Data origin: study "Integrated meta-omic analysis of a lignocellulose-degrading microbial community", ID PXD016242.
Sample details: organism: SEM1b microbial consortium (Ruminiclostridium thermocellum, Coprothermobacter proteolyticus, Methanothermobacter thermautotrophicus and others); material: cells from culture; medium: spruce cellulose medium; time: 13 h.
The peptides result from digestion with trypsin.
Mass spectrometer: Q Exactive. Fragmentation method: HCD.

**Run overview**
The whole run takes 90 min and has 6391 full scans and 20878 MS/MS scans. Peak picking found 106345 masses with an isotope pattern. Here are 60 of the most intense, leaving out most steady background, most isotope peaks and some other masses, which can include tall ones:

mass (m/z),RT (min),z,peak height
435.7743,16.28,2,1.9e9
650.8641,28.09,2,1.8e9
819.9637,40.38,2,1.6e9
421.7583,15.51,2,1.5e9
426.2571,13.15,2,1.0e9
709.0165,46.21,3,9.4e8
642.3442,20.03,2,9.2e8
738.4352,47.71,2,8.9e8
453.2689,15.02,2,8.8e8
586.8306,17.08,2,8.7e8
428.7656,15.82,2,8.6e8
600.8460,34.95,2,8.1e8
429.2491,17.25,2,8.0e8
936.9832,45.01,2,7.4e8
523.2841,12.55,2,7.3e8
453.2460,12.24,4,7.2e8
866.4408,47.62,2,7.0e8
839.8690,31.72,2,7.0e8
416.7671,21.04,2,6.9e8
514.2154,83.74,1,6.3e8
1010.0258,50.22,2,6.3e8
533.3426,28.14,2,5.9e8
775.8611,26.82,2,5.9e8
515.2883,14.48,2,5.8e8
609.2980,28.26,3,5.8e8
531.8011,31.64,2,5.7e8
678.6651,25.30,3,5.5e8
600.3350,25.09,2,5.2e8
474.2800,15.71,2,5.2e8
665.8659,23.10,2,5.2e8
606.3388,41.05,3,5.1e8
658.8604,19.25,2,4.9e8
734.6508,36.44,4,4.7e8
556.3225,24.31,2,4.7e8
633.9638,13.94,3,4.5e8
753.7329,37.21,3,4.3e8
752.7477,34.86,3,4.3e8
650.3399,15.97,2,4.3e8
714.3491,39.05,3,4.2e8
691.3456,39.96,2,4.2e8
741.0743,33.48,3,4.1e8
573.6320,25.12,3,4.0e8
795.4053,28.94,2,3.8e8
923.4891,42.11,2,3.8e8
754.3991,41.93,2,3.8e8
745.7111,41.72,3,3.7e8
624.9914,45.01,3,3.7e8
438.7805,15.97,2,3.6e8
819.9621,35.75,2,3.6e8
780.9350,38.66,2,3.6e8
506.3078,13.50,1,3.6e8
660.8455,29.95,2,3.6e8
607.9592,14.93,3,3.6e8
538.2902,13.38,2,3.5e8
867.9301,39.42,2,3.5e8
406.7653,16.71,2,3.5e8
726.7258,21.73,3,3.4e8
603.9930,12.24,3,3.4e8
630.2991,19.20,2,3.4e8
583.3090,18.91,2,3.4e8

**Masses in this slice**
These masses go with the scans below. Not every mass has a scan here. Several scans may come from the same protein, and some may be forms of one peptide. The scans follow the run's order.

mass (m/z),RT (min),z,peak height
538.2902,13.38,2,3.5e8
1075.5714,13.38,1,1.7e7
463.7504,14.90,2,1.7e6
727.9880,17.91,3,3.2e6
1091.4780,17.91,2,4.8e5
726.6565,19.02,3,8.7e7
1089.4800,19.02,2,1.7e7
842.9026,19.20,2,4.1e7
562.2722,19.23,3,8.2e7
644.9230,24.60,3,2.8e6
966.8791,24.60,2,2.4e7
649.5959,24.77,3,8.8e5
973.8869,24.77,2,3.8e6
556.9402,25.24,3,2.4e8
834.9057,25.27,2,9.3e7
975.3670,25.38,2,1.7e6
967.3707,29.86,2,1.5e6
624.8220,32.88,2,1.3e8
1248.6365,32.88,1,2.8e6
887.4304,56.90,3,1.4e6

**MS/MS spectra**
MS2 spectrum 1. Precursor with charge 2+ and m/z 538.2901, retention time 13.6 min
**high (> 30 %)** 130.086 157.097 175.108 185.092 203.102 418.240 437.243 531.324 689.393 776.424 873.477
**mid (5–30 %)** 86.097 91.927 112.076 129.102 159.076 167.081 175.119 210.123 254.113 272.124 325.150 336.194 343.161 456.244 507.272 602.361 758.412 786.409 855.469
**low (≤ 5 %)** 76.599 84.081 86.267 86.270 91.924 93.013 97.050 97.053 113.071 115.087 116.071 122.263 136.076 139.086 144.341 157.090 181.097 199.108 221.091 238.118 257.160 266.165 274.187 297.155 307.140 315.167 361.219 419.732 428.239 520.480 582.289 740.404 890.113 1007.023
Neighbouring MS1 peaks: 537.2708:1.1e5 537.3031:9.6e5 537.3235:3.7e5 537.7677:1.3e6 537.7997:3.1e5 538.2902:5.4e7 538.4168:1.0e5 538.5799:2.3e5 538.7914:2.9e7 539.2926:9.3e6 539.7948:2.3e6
Matched peaks: {"175.119": "y1", "274.187": "y2", "361.219": "y3", "418.240": "y4", "531.324": "y5", "266.165": "y5^2", "602.361": "y6", "689.393": "y7", "776.424": "y8", "873.477": "y9", "437.243": "y9^2", "203.102": "b2", "257.160": "y2-NH3", "336.194": "y7-H2O^2", "758.412": "y8-H2O", "855.469": "y9-H2O", "428.239": "y9-H2O^2", "185.092": "b2-H2O", "175.108": "a2", "159.076": "SA internal", "181.097": "TP-H2O internal", "199.108": "TP internal", "254.113": "PSS-H2O internal", "272.124": "PSS internal", "343.161": "PSSA internal", "456.244": "PSSAL internal", "86.097": "immonium L/I"}
Top hit: TTPSSALGSVR (0.99)
Source protein: Pyrophosphate--fructose 6-phosphate 1-phosphotransferase (pfp, A3DCA6, Acetivibrio thermocellus)

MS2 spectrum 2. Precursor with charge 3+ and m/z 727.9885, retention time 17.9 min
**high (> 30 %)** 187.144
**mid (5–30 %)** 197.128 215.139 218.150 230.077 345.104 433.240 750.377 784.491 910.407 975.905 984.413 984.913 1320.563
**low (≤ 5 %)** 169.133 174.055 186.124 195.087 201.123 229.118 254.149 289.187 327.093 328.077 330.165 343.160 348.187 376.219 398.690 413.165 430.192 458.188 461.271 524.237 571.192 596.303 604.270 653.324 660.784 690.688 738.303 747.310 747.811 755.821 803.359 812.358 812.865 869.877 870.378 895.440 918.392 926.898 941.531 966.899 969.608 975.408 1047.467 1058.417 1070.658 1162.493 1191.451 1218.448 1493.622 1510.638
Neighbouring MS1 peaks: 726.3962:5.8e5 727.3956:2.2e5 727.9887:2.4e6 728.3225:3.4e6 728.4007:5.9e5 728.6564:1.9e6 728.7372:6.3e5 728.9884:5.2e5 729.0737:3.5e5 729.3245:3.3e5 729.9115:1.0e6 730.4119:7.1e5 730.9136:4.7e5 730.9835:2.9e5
Matched peaks: {"218.150": "y2", "289.187": "y3", "376.219": "y4", "433.240": "y5", "596.303": "y6", "653.324": "y7", "750.377": "y8", "910.407": "y9", "1047.467": "y10", "524.237": "y10^2", "1162.493": "y11", "1320.563": "y13", "660.784": "y13^2", "1510.638": "y14", "755.821": "y14^2", "812.358": "y15^2", "869.877": "y16^2", "926.898": "y17^2", "984.413": "y18^2", "215.139": "b2", "330.165": "b3", "201.123": "y2-NH3", "1493.622": "y14-NH3", "747.310": "y14-NH3^2", "803.359": "y15-H2O^2", "918.392": "y17-NH3^2", "975.408": "y18-H2O^2", "975.905": "y18-NH3^2", "197.128": "b2-H2O", "187.144": "a2", "229.118": "ID internal", "230.077": "DN internal", "343.160": "IDN internal", "345.104": "DND internal", "458.188": "IDND internal", "747.811": "y14-NH3^2 M+1", "812.865": "y15^2 M+1", "870.378": "y16^2 M+1", "984.913": "y18^2 M+1"}
Top hit: TIDNDLW(+3.99)GTDHC(+57.02)PGYGSAAK (0.90)
Source protein: Pyrophosphate--fructose 6-phosphate 1-phosphotransferase (pfp, A3DCA6, Acetivibrio thermocellus)

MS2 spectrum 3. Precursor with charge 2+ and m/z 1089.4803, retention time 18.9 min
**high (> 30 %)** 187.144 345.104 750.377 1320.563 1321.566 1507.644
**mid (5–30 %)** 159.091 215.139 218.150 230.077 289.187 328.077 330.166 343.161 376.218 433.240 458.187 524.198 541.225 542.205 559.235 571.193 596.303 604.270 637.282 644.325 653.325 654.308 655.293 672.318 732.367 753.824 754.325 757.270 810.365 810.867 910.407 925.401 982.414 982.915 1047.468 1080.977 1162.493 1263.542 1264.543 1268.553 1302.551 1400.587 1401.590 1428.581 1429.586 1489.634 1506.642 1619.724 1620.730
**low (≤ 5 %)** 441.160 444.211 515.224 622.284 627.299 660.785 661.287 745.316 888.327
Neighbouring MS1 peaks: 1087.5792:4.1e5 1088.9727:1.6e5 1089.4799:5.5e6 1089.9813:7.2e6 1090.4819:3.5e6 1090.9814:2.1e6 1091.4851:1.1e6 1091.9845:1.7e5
Against scan 2, the neutral mass is about 4.00 Da lighter. The peaks in common include scan 2's y6, y7, y8, y9, y10, y11, y13 and y13^2. Moved by the same mass, divided by the ion's charge: that scan's y14 to 1506.642, y14^2 to 753.824, y15^2 to 810.365, y18^2 to 982.414.
Matched peaks: {"218.150": "y2", "289.187": "y3", "376.218": "y4", "433.240": "y5", "596.303": "y6", "653.325": "y7", "750.377": "y8", "910.407": "y9", "1047.468": "y10", "1162.493": "y11", "1263.542": "y12", "1320.563": "y13", "660.785": "y13^2", "1506.642": "y14", "753.824": "y14^2", "1619.724": "y15", "810.365": "y15^2", "982.414": "y18^2", "215.139": "b2", "330.166": "b3", "444.211": "b4", "559.235": "b5", "672.318": "b6", "1268.553": "b11", "1428.581": "b12", "732.367": "y8-H2O", "1302.551": "y13-H2O", "745.316": "y14-NH3^2", "541.225": "b5-H2O", "542.205": "b5-NH3", "654.308": "b6-H2O", "655.293": "b6-NH3", "187.144": "a2", "644.325": "a6", "1400.587": "a12", "230.077": "DN internal", "343.161": "IDN internal", "345.104": "DND internal", "458.187": "IDND internal", "159.091": "immonium W", "661.287": "y13^2 M+1", "754.325": "y14^2 M+1", "810.867": "y15^2 M+1", "982.915": "y18^2 M+1", "1264.543": "y12 M+1", "1321.566": "y13 M+1", "1401.590": "a12 M+1", "1429.586": "b12 M+1", "1507.644": "y14 M+1", "1620.730": "y15 M+1"}
Top hit: TIDNDLWGTDHC(+57.02)PGYGSAAK (0.99)
Source protein: Pyrophosphate--fructose 6-phosphate 1-phosphotransferase (pfp, A3DCA6, Acetivibrio thermocellus)

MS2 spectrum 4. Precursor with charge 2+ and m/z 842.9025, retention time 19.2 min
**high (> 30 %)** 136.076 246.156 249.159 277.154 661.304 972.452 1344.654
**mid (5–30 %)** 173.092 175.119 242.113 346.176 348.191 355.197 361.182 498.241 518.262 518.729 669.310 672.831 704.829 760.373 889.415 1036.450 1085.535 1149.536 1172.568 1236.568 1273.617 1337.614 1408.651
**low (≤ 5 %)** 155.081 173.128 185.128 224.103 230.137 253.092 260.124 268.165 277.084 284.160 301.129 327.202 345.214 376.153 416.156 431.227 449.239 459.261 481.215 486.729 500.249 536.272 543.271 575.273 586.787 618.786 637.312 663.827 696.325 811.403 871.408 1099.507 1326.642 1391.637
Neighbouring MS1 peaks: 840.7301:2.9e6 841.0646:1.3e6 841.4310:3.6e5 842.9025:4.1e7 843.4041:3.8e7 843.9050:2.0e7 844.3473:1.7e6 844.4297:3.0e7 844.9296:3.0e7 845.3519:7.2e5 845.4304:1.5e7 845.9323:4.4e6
Matched peaks: {"175.119": "y1", "246.156": "y2", "361.182": "y3", "498.241": "y4", "661.304": "y5", "760.373": "y6", "889.415": "y7", "1036.450": "y8", "518.729": "y8^2", "1149.536": "y9", "575.273": "y9^2", "1236.568": "y10", "618.786": "y10^2", "1337.614": "y11", "669.310": "y11^2", "1408.651": "y12", "704.829": "y12^2", "277.154": "b2", "348.191": "b3", "449.239": "b4", "536.272": "b5", "481.215": "y4-NH3", "871.408": "y7-H2O", "972.452": "y8-CH4SO", "486.729": "y8-CH4SO^2", "1085.535": "y9-CH4SO", "543.271": "y9-CH4SO^2", "1172.568": "y10-CH4SO", "586.787": "y10-CH4SO^2", "1273.617": "y11-CH4SO", "637.312": "y11-CH4SO^2", "1344.654": "y12-CH4SO", "672.831": "y12-CH4SO^2", "431.227": "b4-H2O", "518.262": "b5-H2O", "249.159": "a2", "155.081": "AT-H2O internal", "173.092": "AT internal", "185.128": "IA internal", "242.113": "ATS-H2O internal", "253.092": "HD internal", "260.124": "ATS internal", "277.084": "M(+15.99)E internal", "301.129": "YH internal", "376.153": "M(+15.99)EV internal", "416.156": "YHD internal", "136.076": "immonium Y"}
Top hit: YIATSIM(+15.99)EVYHDAR (0.99)
Source protein: Pyrophosphate--fructose 6-phosphate 1-phosphotransferase (pfp, A3DCA6, Acetivibrio thermocellus)

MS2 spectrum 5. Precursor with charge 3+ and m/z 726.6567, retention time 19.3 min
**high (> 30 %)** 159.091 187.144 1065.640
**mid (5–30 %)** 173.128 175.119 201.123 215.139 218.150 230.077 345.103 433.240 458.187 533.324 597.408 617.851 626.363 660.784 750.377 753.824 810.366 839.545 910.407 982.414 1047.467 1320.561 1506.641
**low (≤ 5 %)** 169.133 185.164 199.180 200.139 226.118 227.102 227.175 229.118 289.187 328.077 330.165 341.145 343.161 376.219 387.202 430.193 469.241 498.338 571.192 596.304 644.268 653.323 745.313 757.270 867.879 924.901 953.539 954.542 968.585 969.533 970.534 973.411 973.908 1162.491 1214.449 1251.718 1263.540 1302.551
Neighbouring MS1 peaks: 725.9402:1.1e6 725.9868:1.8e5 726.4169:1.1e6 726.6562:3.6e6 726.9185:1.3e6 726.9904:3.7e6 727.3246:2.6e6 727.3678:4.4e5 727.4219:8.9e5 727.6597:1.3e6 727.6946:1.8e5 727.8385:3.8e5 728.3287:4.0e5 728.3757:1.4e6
Same neutral mass as scan 3, in a different charge state and at about the same time. Shared peaks include scan 3's y11, y12, y13, y13^2, y14, y14^2, y15^2 and y18^2.
Matched peaks: {"218.150": "y2", "289.187": "y3", "376.219": "y4", "433.240": "y5", "596.304": "y6", "653.323": "y7", "750.377": "y8", "910.407": "y9", "1047.467": "y10", "1162.491": "y11", "1263.540": "y12", "1320.561": "y13", "660.784": "y13^2", "1506.641": "y14", "753.824": "y14^2", "810.366": "y15^2", "867.879": "y16^2", "924.901": "y17^2", "982.414": "y18^2", "215.139": "b2", "330.165": "b3", "200.139": "y2-H2O", "201.123": "y2-NH3", "1302.551": "y13-H2O", "745.313": "y14-NH3^2", "973.411": "y18-H2O^2", "973.908": "y18-NH3^2", "187.144": "a2", "229.118": "ID internal", "230.077": "DN internal", "343.161": "IDN internal", "345.103": "DND internal", "458.187": "IDND internal", "159.091": "immonium W"}
Top hit: TIDNDLWGTDHC(+57.02)PGYGSAAK (0.99)
Source protein: Pyrophosphate--fructose 6-phosphate 1-phosphotransferase (pfp, A3DCA6, Acetivibrio thermocellus)

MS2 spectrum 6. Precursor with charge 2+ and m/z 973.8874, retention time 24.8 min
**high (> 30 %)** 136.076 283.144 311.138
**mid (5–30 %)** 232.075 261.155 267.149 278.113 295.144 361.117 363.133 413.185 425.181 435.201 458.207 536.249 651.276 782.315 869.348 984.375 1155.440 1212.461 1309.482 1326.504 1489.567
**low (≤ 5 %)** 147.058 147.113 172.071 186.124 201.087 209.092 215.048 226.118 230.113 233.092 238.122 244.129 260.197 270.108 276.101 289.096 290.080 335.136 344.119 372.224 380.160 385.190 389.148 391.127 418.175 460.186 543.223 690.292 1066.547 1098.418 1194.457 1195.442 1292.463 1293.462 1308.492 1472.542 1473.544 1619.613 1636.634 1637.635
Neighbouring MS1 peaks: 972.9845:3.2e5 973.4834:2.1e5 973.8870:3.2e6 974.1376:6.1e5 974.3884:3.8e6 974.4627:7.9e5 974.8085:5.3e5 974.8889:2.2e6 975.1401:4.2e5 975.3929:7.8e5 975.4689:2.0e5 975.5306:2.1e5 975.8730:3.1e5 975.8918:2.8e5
Matched peaks: {"147.113": "y1", "261.155": "y2", "435.201": "y3", "536.249": "y4", "651.276": "y5", "782.315": "y6", "869.348": "y7", "984.375": "y8", "1098.418": "y9", "1155.440": "y10", "1212.461": "y11", "1326.504": "y12", "1489.567": "y13", "1636.634": "y14", "311.138": "b2", "458.207": "b3", "244.129": "y2-NH3", "418.175": "y3-NH3", "1194.457": "y11-H2O", "1195.442": "y11-NH3", "1308.492": "y12-H2O", "1309.482": "y12-NH3", "1472.542": "y13-NH3", "1619.613": "y14-NH3", "283.144": "a2", "172.071": "NG internal", "267.149": "FF-CO internal", "276.101": "TC(+71.04) internal", "278.113": "YN internal", "289.096": "C(+71.04)N internal", "295.144": "FF internal", "335.136": "YNG internal", "344.119": "GGND internal", "391.127": "DTC(+71.04) internal", "425.181": "FYN internal", "136.076": "immonium Y", "1473.544": "y13-NH3 M+1", "1637.635": "y14 M+1"}
Top hit: YFFYNGGNDSMDTC(+71.04)NK (0.90)
Source protein: Pyrophosphate--fructose 6-phosphate 1-phosphotransferase (pfp, A3DCA6, Acetivibrio thermocellus)

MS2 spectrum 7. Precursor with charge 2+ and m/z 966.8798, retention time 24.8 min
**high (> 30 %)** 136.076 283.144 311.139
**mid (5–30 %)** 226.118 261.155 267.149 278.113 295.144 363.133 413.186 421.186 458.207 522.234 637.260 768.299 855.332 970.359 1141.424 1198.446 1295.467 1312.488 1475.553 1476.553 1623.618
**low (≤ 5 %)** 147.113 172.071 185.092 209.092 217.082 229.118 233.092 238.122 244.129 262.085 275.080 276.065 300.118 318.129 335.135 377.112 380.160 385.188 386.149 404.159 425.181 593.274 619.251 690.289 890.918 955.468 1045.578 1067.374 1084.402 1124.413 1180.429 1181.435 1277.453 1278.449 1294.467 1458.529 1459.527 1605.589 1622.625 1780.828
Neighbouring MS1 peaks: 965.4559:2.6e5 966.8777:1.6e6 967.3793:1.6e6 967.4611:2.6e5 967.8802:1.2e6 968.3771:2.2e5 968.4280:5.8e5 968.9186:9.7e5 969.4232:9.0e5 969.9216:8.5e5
Against scan 6, this peptide measures about 14.02 Da lighter. The peaks in common include scan 6's b2, b3, y1 and y2. Shifted by that mass: that scan's y3 to 421.186, y4 to 522.234, y5 to 637.260, y6 to 768.299, y7 to 855.332.
Matched peaks: {"147.113": "y1", "261.155": "y2", "421.186": "y3", "522.234": "y4", "637.260": "y5", "768.299": "y6", "855.332": "y7", "970.359": "y8", "1084.402": "y9", "1141.424": "y10", "1198.446": "y11", "1312.488": "y12", "1475.553": "y13", "1622.625": "y14", "311.139": "b2", "458.207": "b3", "244.129": "y2-NH3", "404.159": "y3-NH3", "619.251": "y5-H2O", "1067.374": "y9-NH3", "1180.429": "y11-H2O", "1294.467": "y12-H2O", "1295.467": "y12-NH3", "1458.529": "y13-NH3", "1605.589": "y14-NH3", "283.144": "a2", "172.071": "NG internal", "217.082": "DT internal", "262.085": "TC(+57.02) internal", "267.149": "FF-CO internal", "275.080": "C(+57.02)N internal", "278.113": "YN internal", "295.144": "FF internal", "335.135": "YNG internal", "377.112": "DTC(+57.02) internal", "425.181": "FYN internal", "136.076": "immonium Y", "1459.527": "y13-NH3 M+1", "1476.553": "y13 M+1", "1623.618": "y14 M+1"}
Top hit: YFFYNGGNDSMDTC(+57.02)NK (0.99)
Source protein: Pyrophosphate--fructose 6-phosphate 1-phosphotransferase (pfp, A3DCA6, Acetivibrio thermocellus)

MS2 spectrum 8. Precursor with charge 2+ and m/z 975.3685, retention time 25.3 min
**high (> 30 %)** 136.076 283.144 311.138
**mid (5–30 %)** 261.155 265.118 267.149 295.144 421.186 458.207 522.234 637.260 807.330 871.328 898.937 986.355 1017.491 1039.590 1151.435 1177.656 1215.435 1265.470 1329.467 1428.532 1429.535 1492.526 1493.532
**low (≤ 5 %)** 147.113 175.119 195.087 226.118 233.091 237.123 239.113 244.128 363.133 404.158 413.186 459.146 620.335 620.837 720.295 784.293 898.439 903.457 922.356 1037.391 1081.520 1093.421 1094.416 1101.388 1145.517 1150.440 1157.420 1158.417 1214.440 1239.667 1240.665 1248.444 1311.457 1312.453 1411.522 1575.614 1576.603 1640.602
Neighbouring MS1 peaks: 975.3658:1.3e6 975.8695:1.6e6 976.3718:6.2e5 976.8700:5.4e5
Compared with scan 7, this peptide measures about 16.98 Da heavier. The peaks in common include scan 7's b2, b3, y1, y2, y3, y4 and y5. Moved by the same mass: that scan's y12 to 1329.467, y13 to 1492.526.
Matched peaks: {"147.113": "y1", "261.155": "y2", "421.186": "y3", "522.234": "y4", "637.260": "y5", "784.293": "y6", "871.328": "y7", "986.355": "y8", "1157.420": "y10", "1214.440": "y11", "1329.467": "y12", "1492.526": "y13", "311.138": "b2", "458.207": "b3", "244.128": "y2-NH3", "404.158": "y3-NH3", "720.295": "y6-CH4SO", "807.330": "y7-CH4SO", "922.356": "y8-CH4SO", "1093.421": "y10-CH4SO", "1150.440": "y11-CH4SO", "1265.470": "y12-CH4SO", "1311.457": "y12-H2O", "1428.532": "y13-CH4SO", "283.144": "a2", "267.149": "FF-CO internal", "295.144": "FF internal", "136.076": "immonium Y", "1094.416": "y10-CH4SO M+1", "1429.535": "y13-CH4SO M+1", "1493.532": "y13 M+1"}
Top hit: YFFYN(+0.98)GGNDSM(+15.99)DTC(+57.02)NK (0.70); else YFFYNGGN(+0.98)DSM(+15.99)DTC(+57.02)NK (0.25)
Source protein: Pyrophosphate--fructose 6-phosphate 1-phosphotransferase (pfp, A3DCA6, Acetivibrio thermocellus)

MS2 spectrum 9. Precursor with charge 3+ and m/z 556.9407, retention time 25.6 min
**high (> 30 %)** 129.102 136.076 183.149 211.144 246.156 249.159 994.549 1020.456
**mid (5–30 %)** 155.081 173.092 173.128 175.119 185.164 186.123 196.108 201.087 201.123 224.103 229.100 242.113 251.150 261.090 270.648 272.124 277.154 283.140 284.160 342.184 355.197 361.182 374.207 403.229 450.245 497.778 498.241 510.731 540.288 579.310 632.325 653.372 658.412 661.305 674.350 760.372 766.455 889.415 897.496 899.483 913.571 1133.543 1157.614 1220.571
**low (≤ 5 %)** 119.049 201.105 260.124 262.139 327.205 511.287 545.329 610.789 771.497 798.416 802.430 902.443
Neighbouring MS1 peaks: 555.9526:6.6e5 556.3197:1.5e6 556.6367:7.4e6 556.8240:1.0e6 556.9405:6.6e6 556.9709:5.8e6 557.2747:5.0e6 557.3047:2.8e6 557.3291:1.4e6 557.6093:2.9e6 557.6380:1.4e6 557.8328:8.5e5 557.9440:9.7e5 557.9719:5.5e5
Against scan 4, the neutral mass is about 15.99 Da lighter. The peaks in common include that scan's b2, y1, y2, y3, y4, y5, y6 and y7. Moved by the same mass, divided by the ion's charge: that scan's y8 to 1020.456, y8^2 to 510.731, y9 to 1133.543, y10 to 1220.571, y10^2 to 610.789.
Matched peaks: {"175.119": "y1", "246.156": "y2", "361.182": "y3", "498.241": "y4", "661.305": "y5", "760.372": "y6", "889.415": "y7", "1020.456": "y8", "510.731": "y8^2", "1133.543": "y9", "1220.571": "y10", "610.789": "y10^2", "277.154": "b2", "249.159": "a2", "155.081": "AT-H2O internal", "173.092": "AT internal", "173.128": "SI-CO internal", "201.123": "SI internal", "242.113": "ATS-H2O internal", "260.124": "ATS internal", "261.090": "ME internal", "136.076": "immonium Y"}
Top hit: YIATSIMEVYHDAR (0.99)
Source protein: Pyrophosphate--fructose 6-phosphate 1-phosphotransferase (pfp, A3DCA6, Acetivibrio thermocellus)

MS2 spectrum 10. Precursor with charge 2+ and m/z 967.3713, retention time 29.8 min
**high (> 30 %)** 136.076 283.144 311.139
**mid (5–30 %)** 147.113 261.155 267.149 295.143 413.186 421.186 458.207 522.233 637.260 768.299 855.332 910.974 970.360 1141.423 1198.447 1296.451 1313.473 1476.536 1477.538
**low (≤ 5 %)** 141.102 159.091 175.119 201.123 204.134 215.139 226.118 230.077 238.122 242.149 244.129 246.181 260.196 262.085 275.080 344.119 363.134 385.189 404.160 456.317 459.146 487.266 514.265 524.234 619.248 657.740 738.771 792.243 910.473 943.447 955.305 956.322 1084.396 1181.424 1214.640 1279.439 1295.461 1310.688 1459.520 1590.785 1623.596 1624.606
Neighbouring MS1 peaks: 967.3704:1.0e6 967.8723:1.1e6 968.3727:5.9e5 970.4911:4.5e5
Relative to scan 7, this peptide measures about 0.98 Da heavier. Recurring here: scan 7's y4, y5, y6, y7, y8, y9, y10 and y11. Moved by the same mass: scan 7's y12 to 1313.473, y13 to 1476.536, y14 to 1623.596.
Matched peaks: {"147.113": "y1", "261.155": "y2", "421.186": "y3", "522.233": "y4", "637.260": "y5", "768.299": "y6", "855.332": "y7", "970.360": "y8", "1084.396": "y9", "1141.423": "y10", "1198.447": "y11", "1313.473": "y12", "1476.536": "y13", "738.771": "y13^2", "1623.596": "y14", "311.139": "b2", "458.207": "b3", "244.129": "y2-NH3", "404.160": "y3-NH3", "619.248": "y5-H2O", "1181.424": "y11-NH3", "1295.461": "y12-H2O", "1296.451": "y12-NH3", "1459.520": "y13-NH3", "283.144": "a2", "230.077": "ND internal", "262.085": "TC(+57.02) internal", "267.149": "FF-CO internal", "275.080": "C(+57.02)N internal", "295.143": "FF internal", "344.119": "N(+0.98)GGN internal", "136.076": "immonium Y", "1477.538": "y13 M+1", "1624.606": "y14 M+1"}
Top hit: YFFYN(+0.98)GGNDSMDTC(+57.02)NK (0.99)
Source protein: Pyrophosphate--fructose 6-phosphate 1-phosphotransferase (pfp, A3DCA6, Acetivibrio thermocellus)

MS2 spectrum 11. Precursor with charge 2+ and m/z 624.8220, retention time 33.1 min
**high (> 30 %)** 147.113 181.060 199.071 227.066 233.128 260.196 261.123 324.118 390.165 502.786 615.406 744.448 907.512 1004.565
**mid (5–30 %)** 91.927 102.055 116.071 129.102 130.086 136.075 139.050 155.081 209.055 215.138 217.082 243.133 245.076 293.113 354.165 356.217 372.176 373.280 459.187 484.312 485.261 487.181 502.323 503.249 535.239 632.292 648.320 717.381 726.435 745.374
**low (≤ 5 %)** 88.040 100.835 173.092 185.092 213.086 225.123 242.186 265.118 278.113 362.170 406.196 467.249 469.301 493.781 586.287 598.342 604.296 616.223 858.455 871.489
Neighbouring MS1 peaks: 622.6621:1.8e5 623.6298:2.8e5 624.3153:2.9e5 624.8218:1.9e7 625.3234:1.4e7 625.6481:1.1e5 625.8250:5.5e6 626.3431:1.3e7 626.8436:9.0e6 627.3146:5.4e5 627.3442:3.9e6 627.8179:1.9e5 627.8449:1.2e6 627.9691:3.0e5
Matched peaks: {"147.113": "y1", "260.196": "y2", "373.280": "y3", "502.323": "y4", "615.406": "y5", "744.448": "y6", "907.512": "y7", "1004.565": "y8", "502.786": "y8^2", "245.076": "b2", "129.102": "y1-H2O", "130.086": "y1-NH3", "242.186": "y2-H2O", "484.312": "y4-H2O", "726.435": "y6-H2O", "493.781": "y8-H2O^2", "227.066": "b2-H2O", "324.118": "b3-H2O", "487.181": "b4-H2O", "616.223": "b5-H2O", "102.055": "a1", "217.082": "a2", "185.092": "DP-CO internal", "213.086": "DP internal", "215.138": "EL-CO internal", "225.123": "EL-H2O internal", "233.128": "PY-CO internal", "243.133": "EL internal", "261.123": "PY internal", "265.118": "YE-CO internal", "293.113": "YE internal", "354.165": "ELE-H2O internal", "356.217": "LEL internal", "372.176": "ELE internal", "390.165": "PYE internal", "406.196": "YEL internal", "469.301": "LELL internal", "485.261": "ELEL internal", "503.249": "PYEL internal", "535.239": "YELE internal", "632.292": "PYELE internal", "745.374": "PYELEL internal", "88.040": "immonium D", "136.075": "immonium Y"}
Top hit: EDPYELELLK (0.99)
Source protein: Pyrophosphate--fructose 6-phosphate 1-phosphotransferase (pfp, A3DCA6, Acetivibrio thermocellus)

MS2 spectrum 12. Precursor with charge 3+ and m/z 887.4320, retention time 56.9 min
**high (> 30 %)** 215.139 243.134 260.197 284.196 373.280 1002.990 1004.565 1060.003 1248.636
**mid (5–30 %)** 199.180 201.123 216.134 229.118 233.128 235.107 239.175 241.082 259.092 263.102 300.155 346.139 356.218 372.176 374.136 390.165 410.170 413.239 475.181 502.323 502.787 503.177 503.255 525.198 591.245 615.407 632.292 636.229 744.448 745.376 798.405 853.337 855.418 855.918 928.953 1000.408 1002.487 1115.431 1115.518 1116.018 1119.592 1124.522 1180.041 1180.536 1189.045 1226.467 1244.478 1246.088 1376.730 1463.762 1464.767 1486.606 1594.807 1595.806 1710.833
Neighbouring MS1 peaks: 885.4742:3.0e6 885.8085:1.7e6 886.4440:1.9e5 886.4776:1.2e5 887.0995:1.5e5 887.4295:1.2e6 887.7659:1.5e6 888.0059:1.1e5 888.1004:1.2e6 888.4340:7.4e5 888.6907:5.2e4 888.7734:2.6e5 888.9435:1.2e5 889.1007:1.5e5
Compared with scan 11, the neutral mass is about 1411.64 Da heavier. Recurring here: scan 11's y2, y3, y4, y5, y6, y8 and y8^2.
Matched peaks: {"260.197": "y2", "373.280": "y3", "502.323": "y4", "615.407": "y5", "744.448": "y6", "1004.565": "y8", "502.787": "y8^2", "1119.592": "y9", "1248.636": "y10", "1376.730": "y11", "1463.762": "y12", "1594.807": "y13", "855.418": "y14^2", "928.953": "y15^2", "1002.487": "y16^2", "1060.003": "y17^2", "1124.522": "y18^2", "1189.045": "y19^2", "284.196": "b3", "413.239": "b4", "1115.518": "y18-H2O^2", "1116.018": "y18-NH3^2", "1180.041": "y19-H2O^2", "1180.536": "y19-NH3^2", "215.139": "LE-CO internal", "216.134": "SK internal", "235.107": "N(+0.98)F-CO internal", "241.082": "EE-H2O internal", "243.134": "LE internal", "259.092": "EE internal", "263.102": "N(+0.98)F internal", "356.218": "ILE internal", "372.176": "LEE internal", "390.165": "PYE internal", "410.170": "N(+0.98)FF internal", "525.198": "N(+0.98)FFD internal", "632.292": "PYELE internal", "745.376": "PYELEL internal", "855.918": "y14^2 M+1", "1002.990": "y16^2 M+1", "1464.767": "y12 M+1", "1595.806": "y13 M+1"}
Top hit: GILEEN(+0.98)FFDMSKEDPYELELLK (0.98)
Source protein: Pyrophosphate--fructose 6-phosphate 1-phosphotransferase (pfp, A3DCA6, Acetivibrio thermocellus)

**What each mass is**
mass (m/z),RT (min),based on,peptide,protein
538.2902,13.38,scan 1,TTPSSALGSVR,pfp
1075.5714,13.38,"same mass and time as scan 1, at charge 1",TTPSSALGSVR,pfp
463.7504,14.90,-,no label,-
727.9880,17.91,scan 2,TIDNDLW(+3.99)GTDHC(+57.02)PGYGSAAK,pfp
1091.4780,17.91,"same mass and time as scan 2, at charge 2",TIDNDLW(+3.99)GTDHC(+57.02)PGYGSAAK,pfp
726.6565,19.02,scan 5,TIDNDLWGTDHC(+57.02)PGYGSAAK,pfp
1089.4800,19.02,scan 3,TIDNDLWGTDHC(+57.02)PGYGSAAK,pfp
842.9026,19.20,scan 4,YIATSIM(+15.99)EVYHDAR,pfp
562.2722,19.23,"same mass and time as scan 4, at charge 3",YIATSIM(+15.99)EVYHDAR,pfp
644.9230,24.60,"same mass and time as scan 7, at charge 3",YFFYNGGNDSMDTC(+57.02)NK,pfp
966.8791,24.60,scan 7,YFFYNGGNDSMDTC(+57.02)NK,pfp
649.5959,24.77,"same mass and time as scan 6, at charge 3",YFFYNGGNDSMDTC(+71.04)NK,pfp
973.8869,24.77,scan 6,YFFYNGGNDSMDTC(+71.04)NK,pfp
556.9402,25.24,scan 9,YIATSIMEVYHDAR,pfp
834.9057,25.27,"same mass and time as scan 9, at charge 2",YIATSIMEVYHDAR,pfp
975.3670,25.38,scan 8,YFFYN(+0.98)GGNDSM(+15.99)DTC(+57.02)NK (site uncertain),pfp
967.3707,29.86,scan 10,YFFYN(+0.98)GGNDSMDTC(+57.02)NK,pfp
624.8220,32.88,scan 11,EDPYELELLK,pfp
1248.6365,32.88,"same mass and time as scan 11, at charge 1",EDPYELELLK,pfp
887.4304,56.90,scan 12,GILEEN(+0.98)FFDMSKEDPYELELLK,pfp

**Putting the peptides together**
- Scans 1, 2, 3, 4, 5, 6, 7, 8, 9, 10, 11 and 12: 6 peptides of Pyrophosphate--fructose 6-phosphate 1-phosphotransferase (pfp, A3DCA6, Acetivibrio thermocellus). These scans cover residues 49-81, 108-123 and 143-176 of its 415 residues.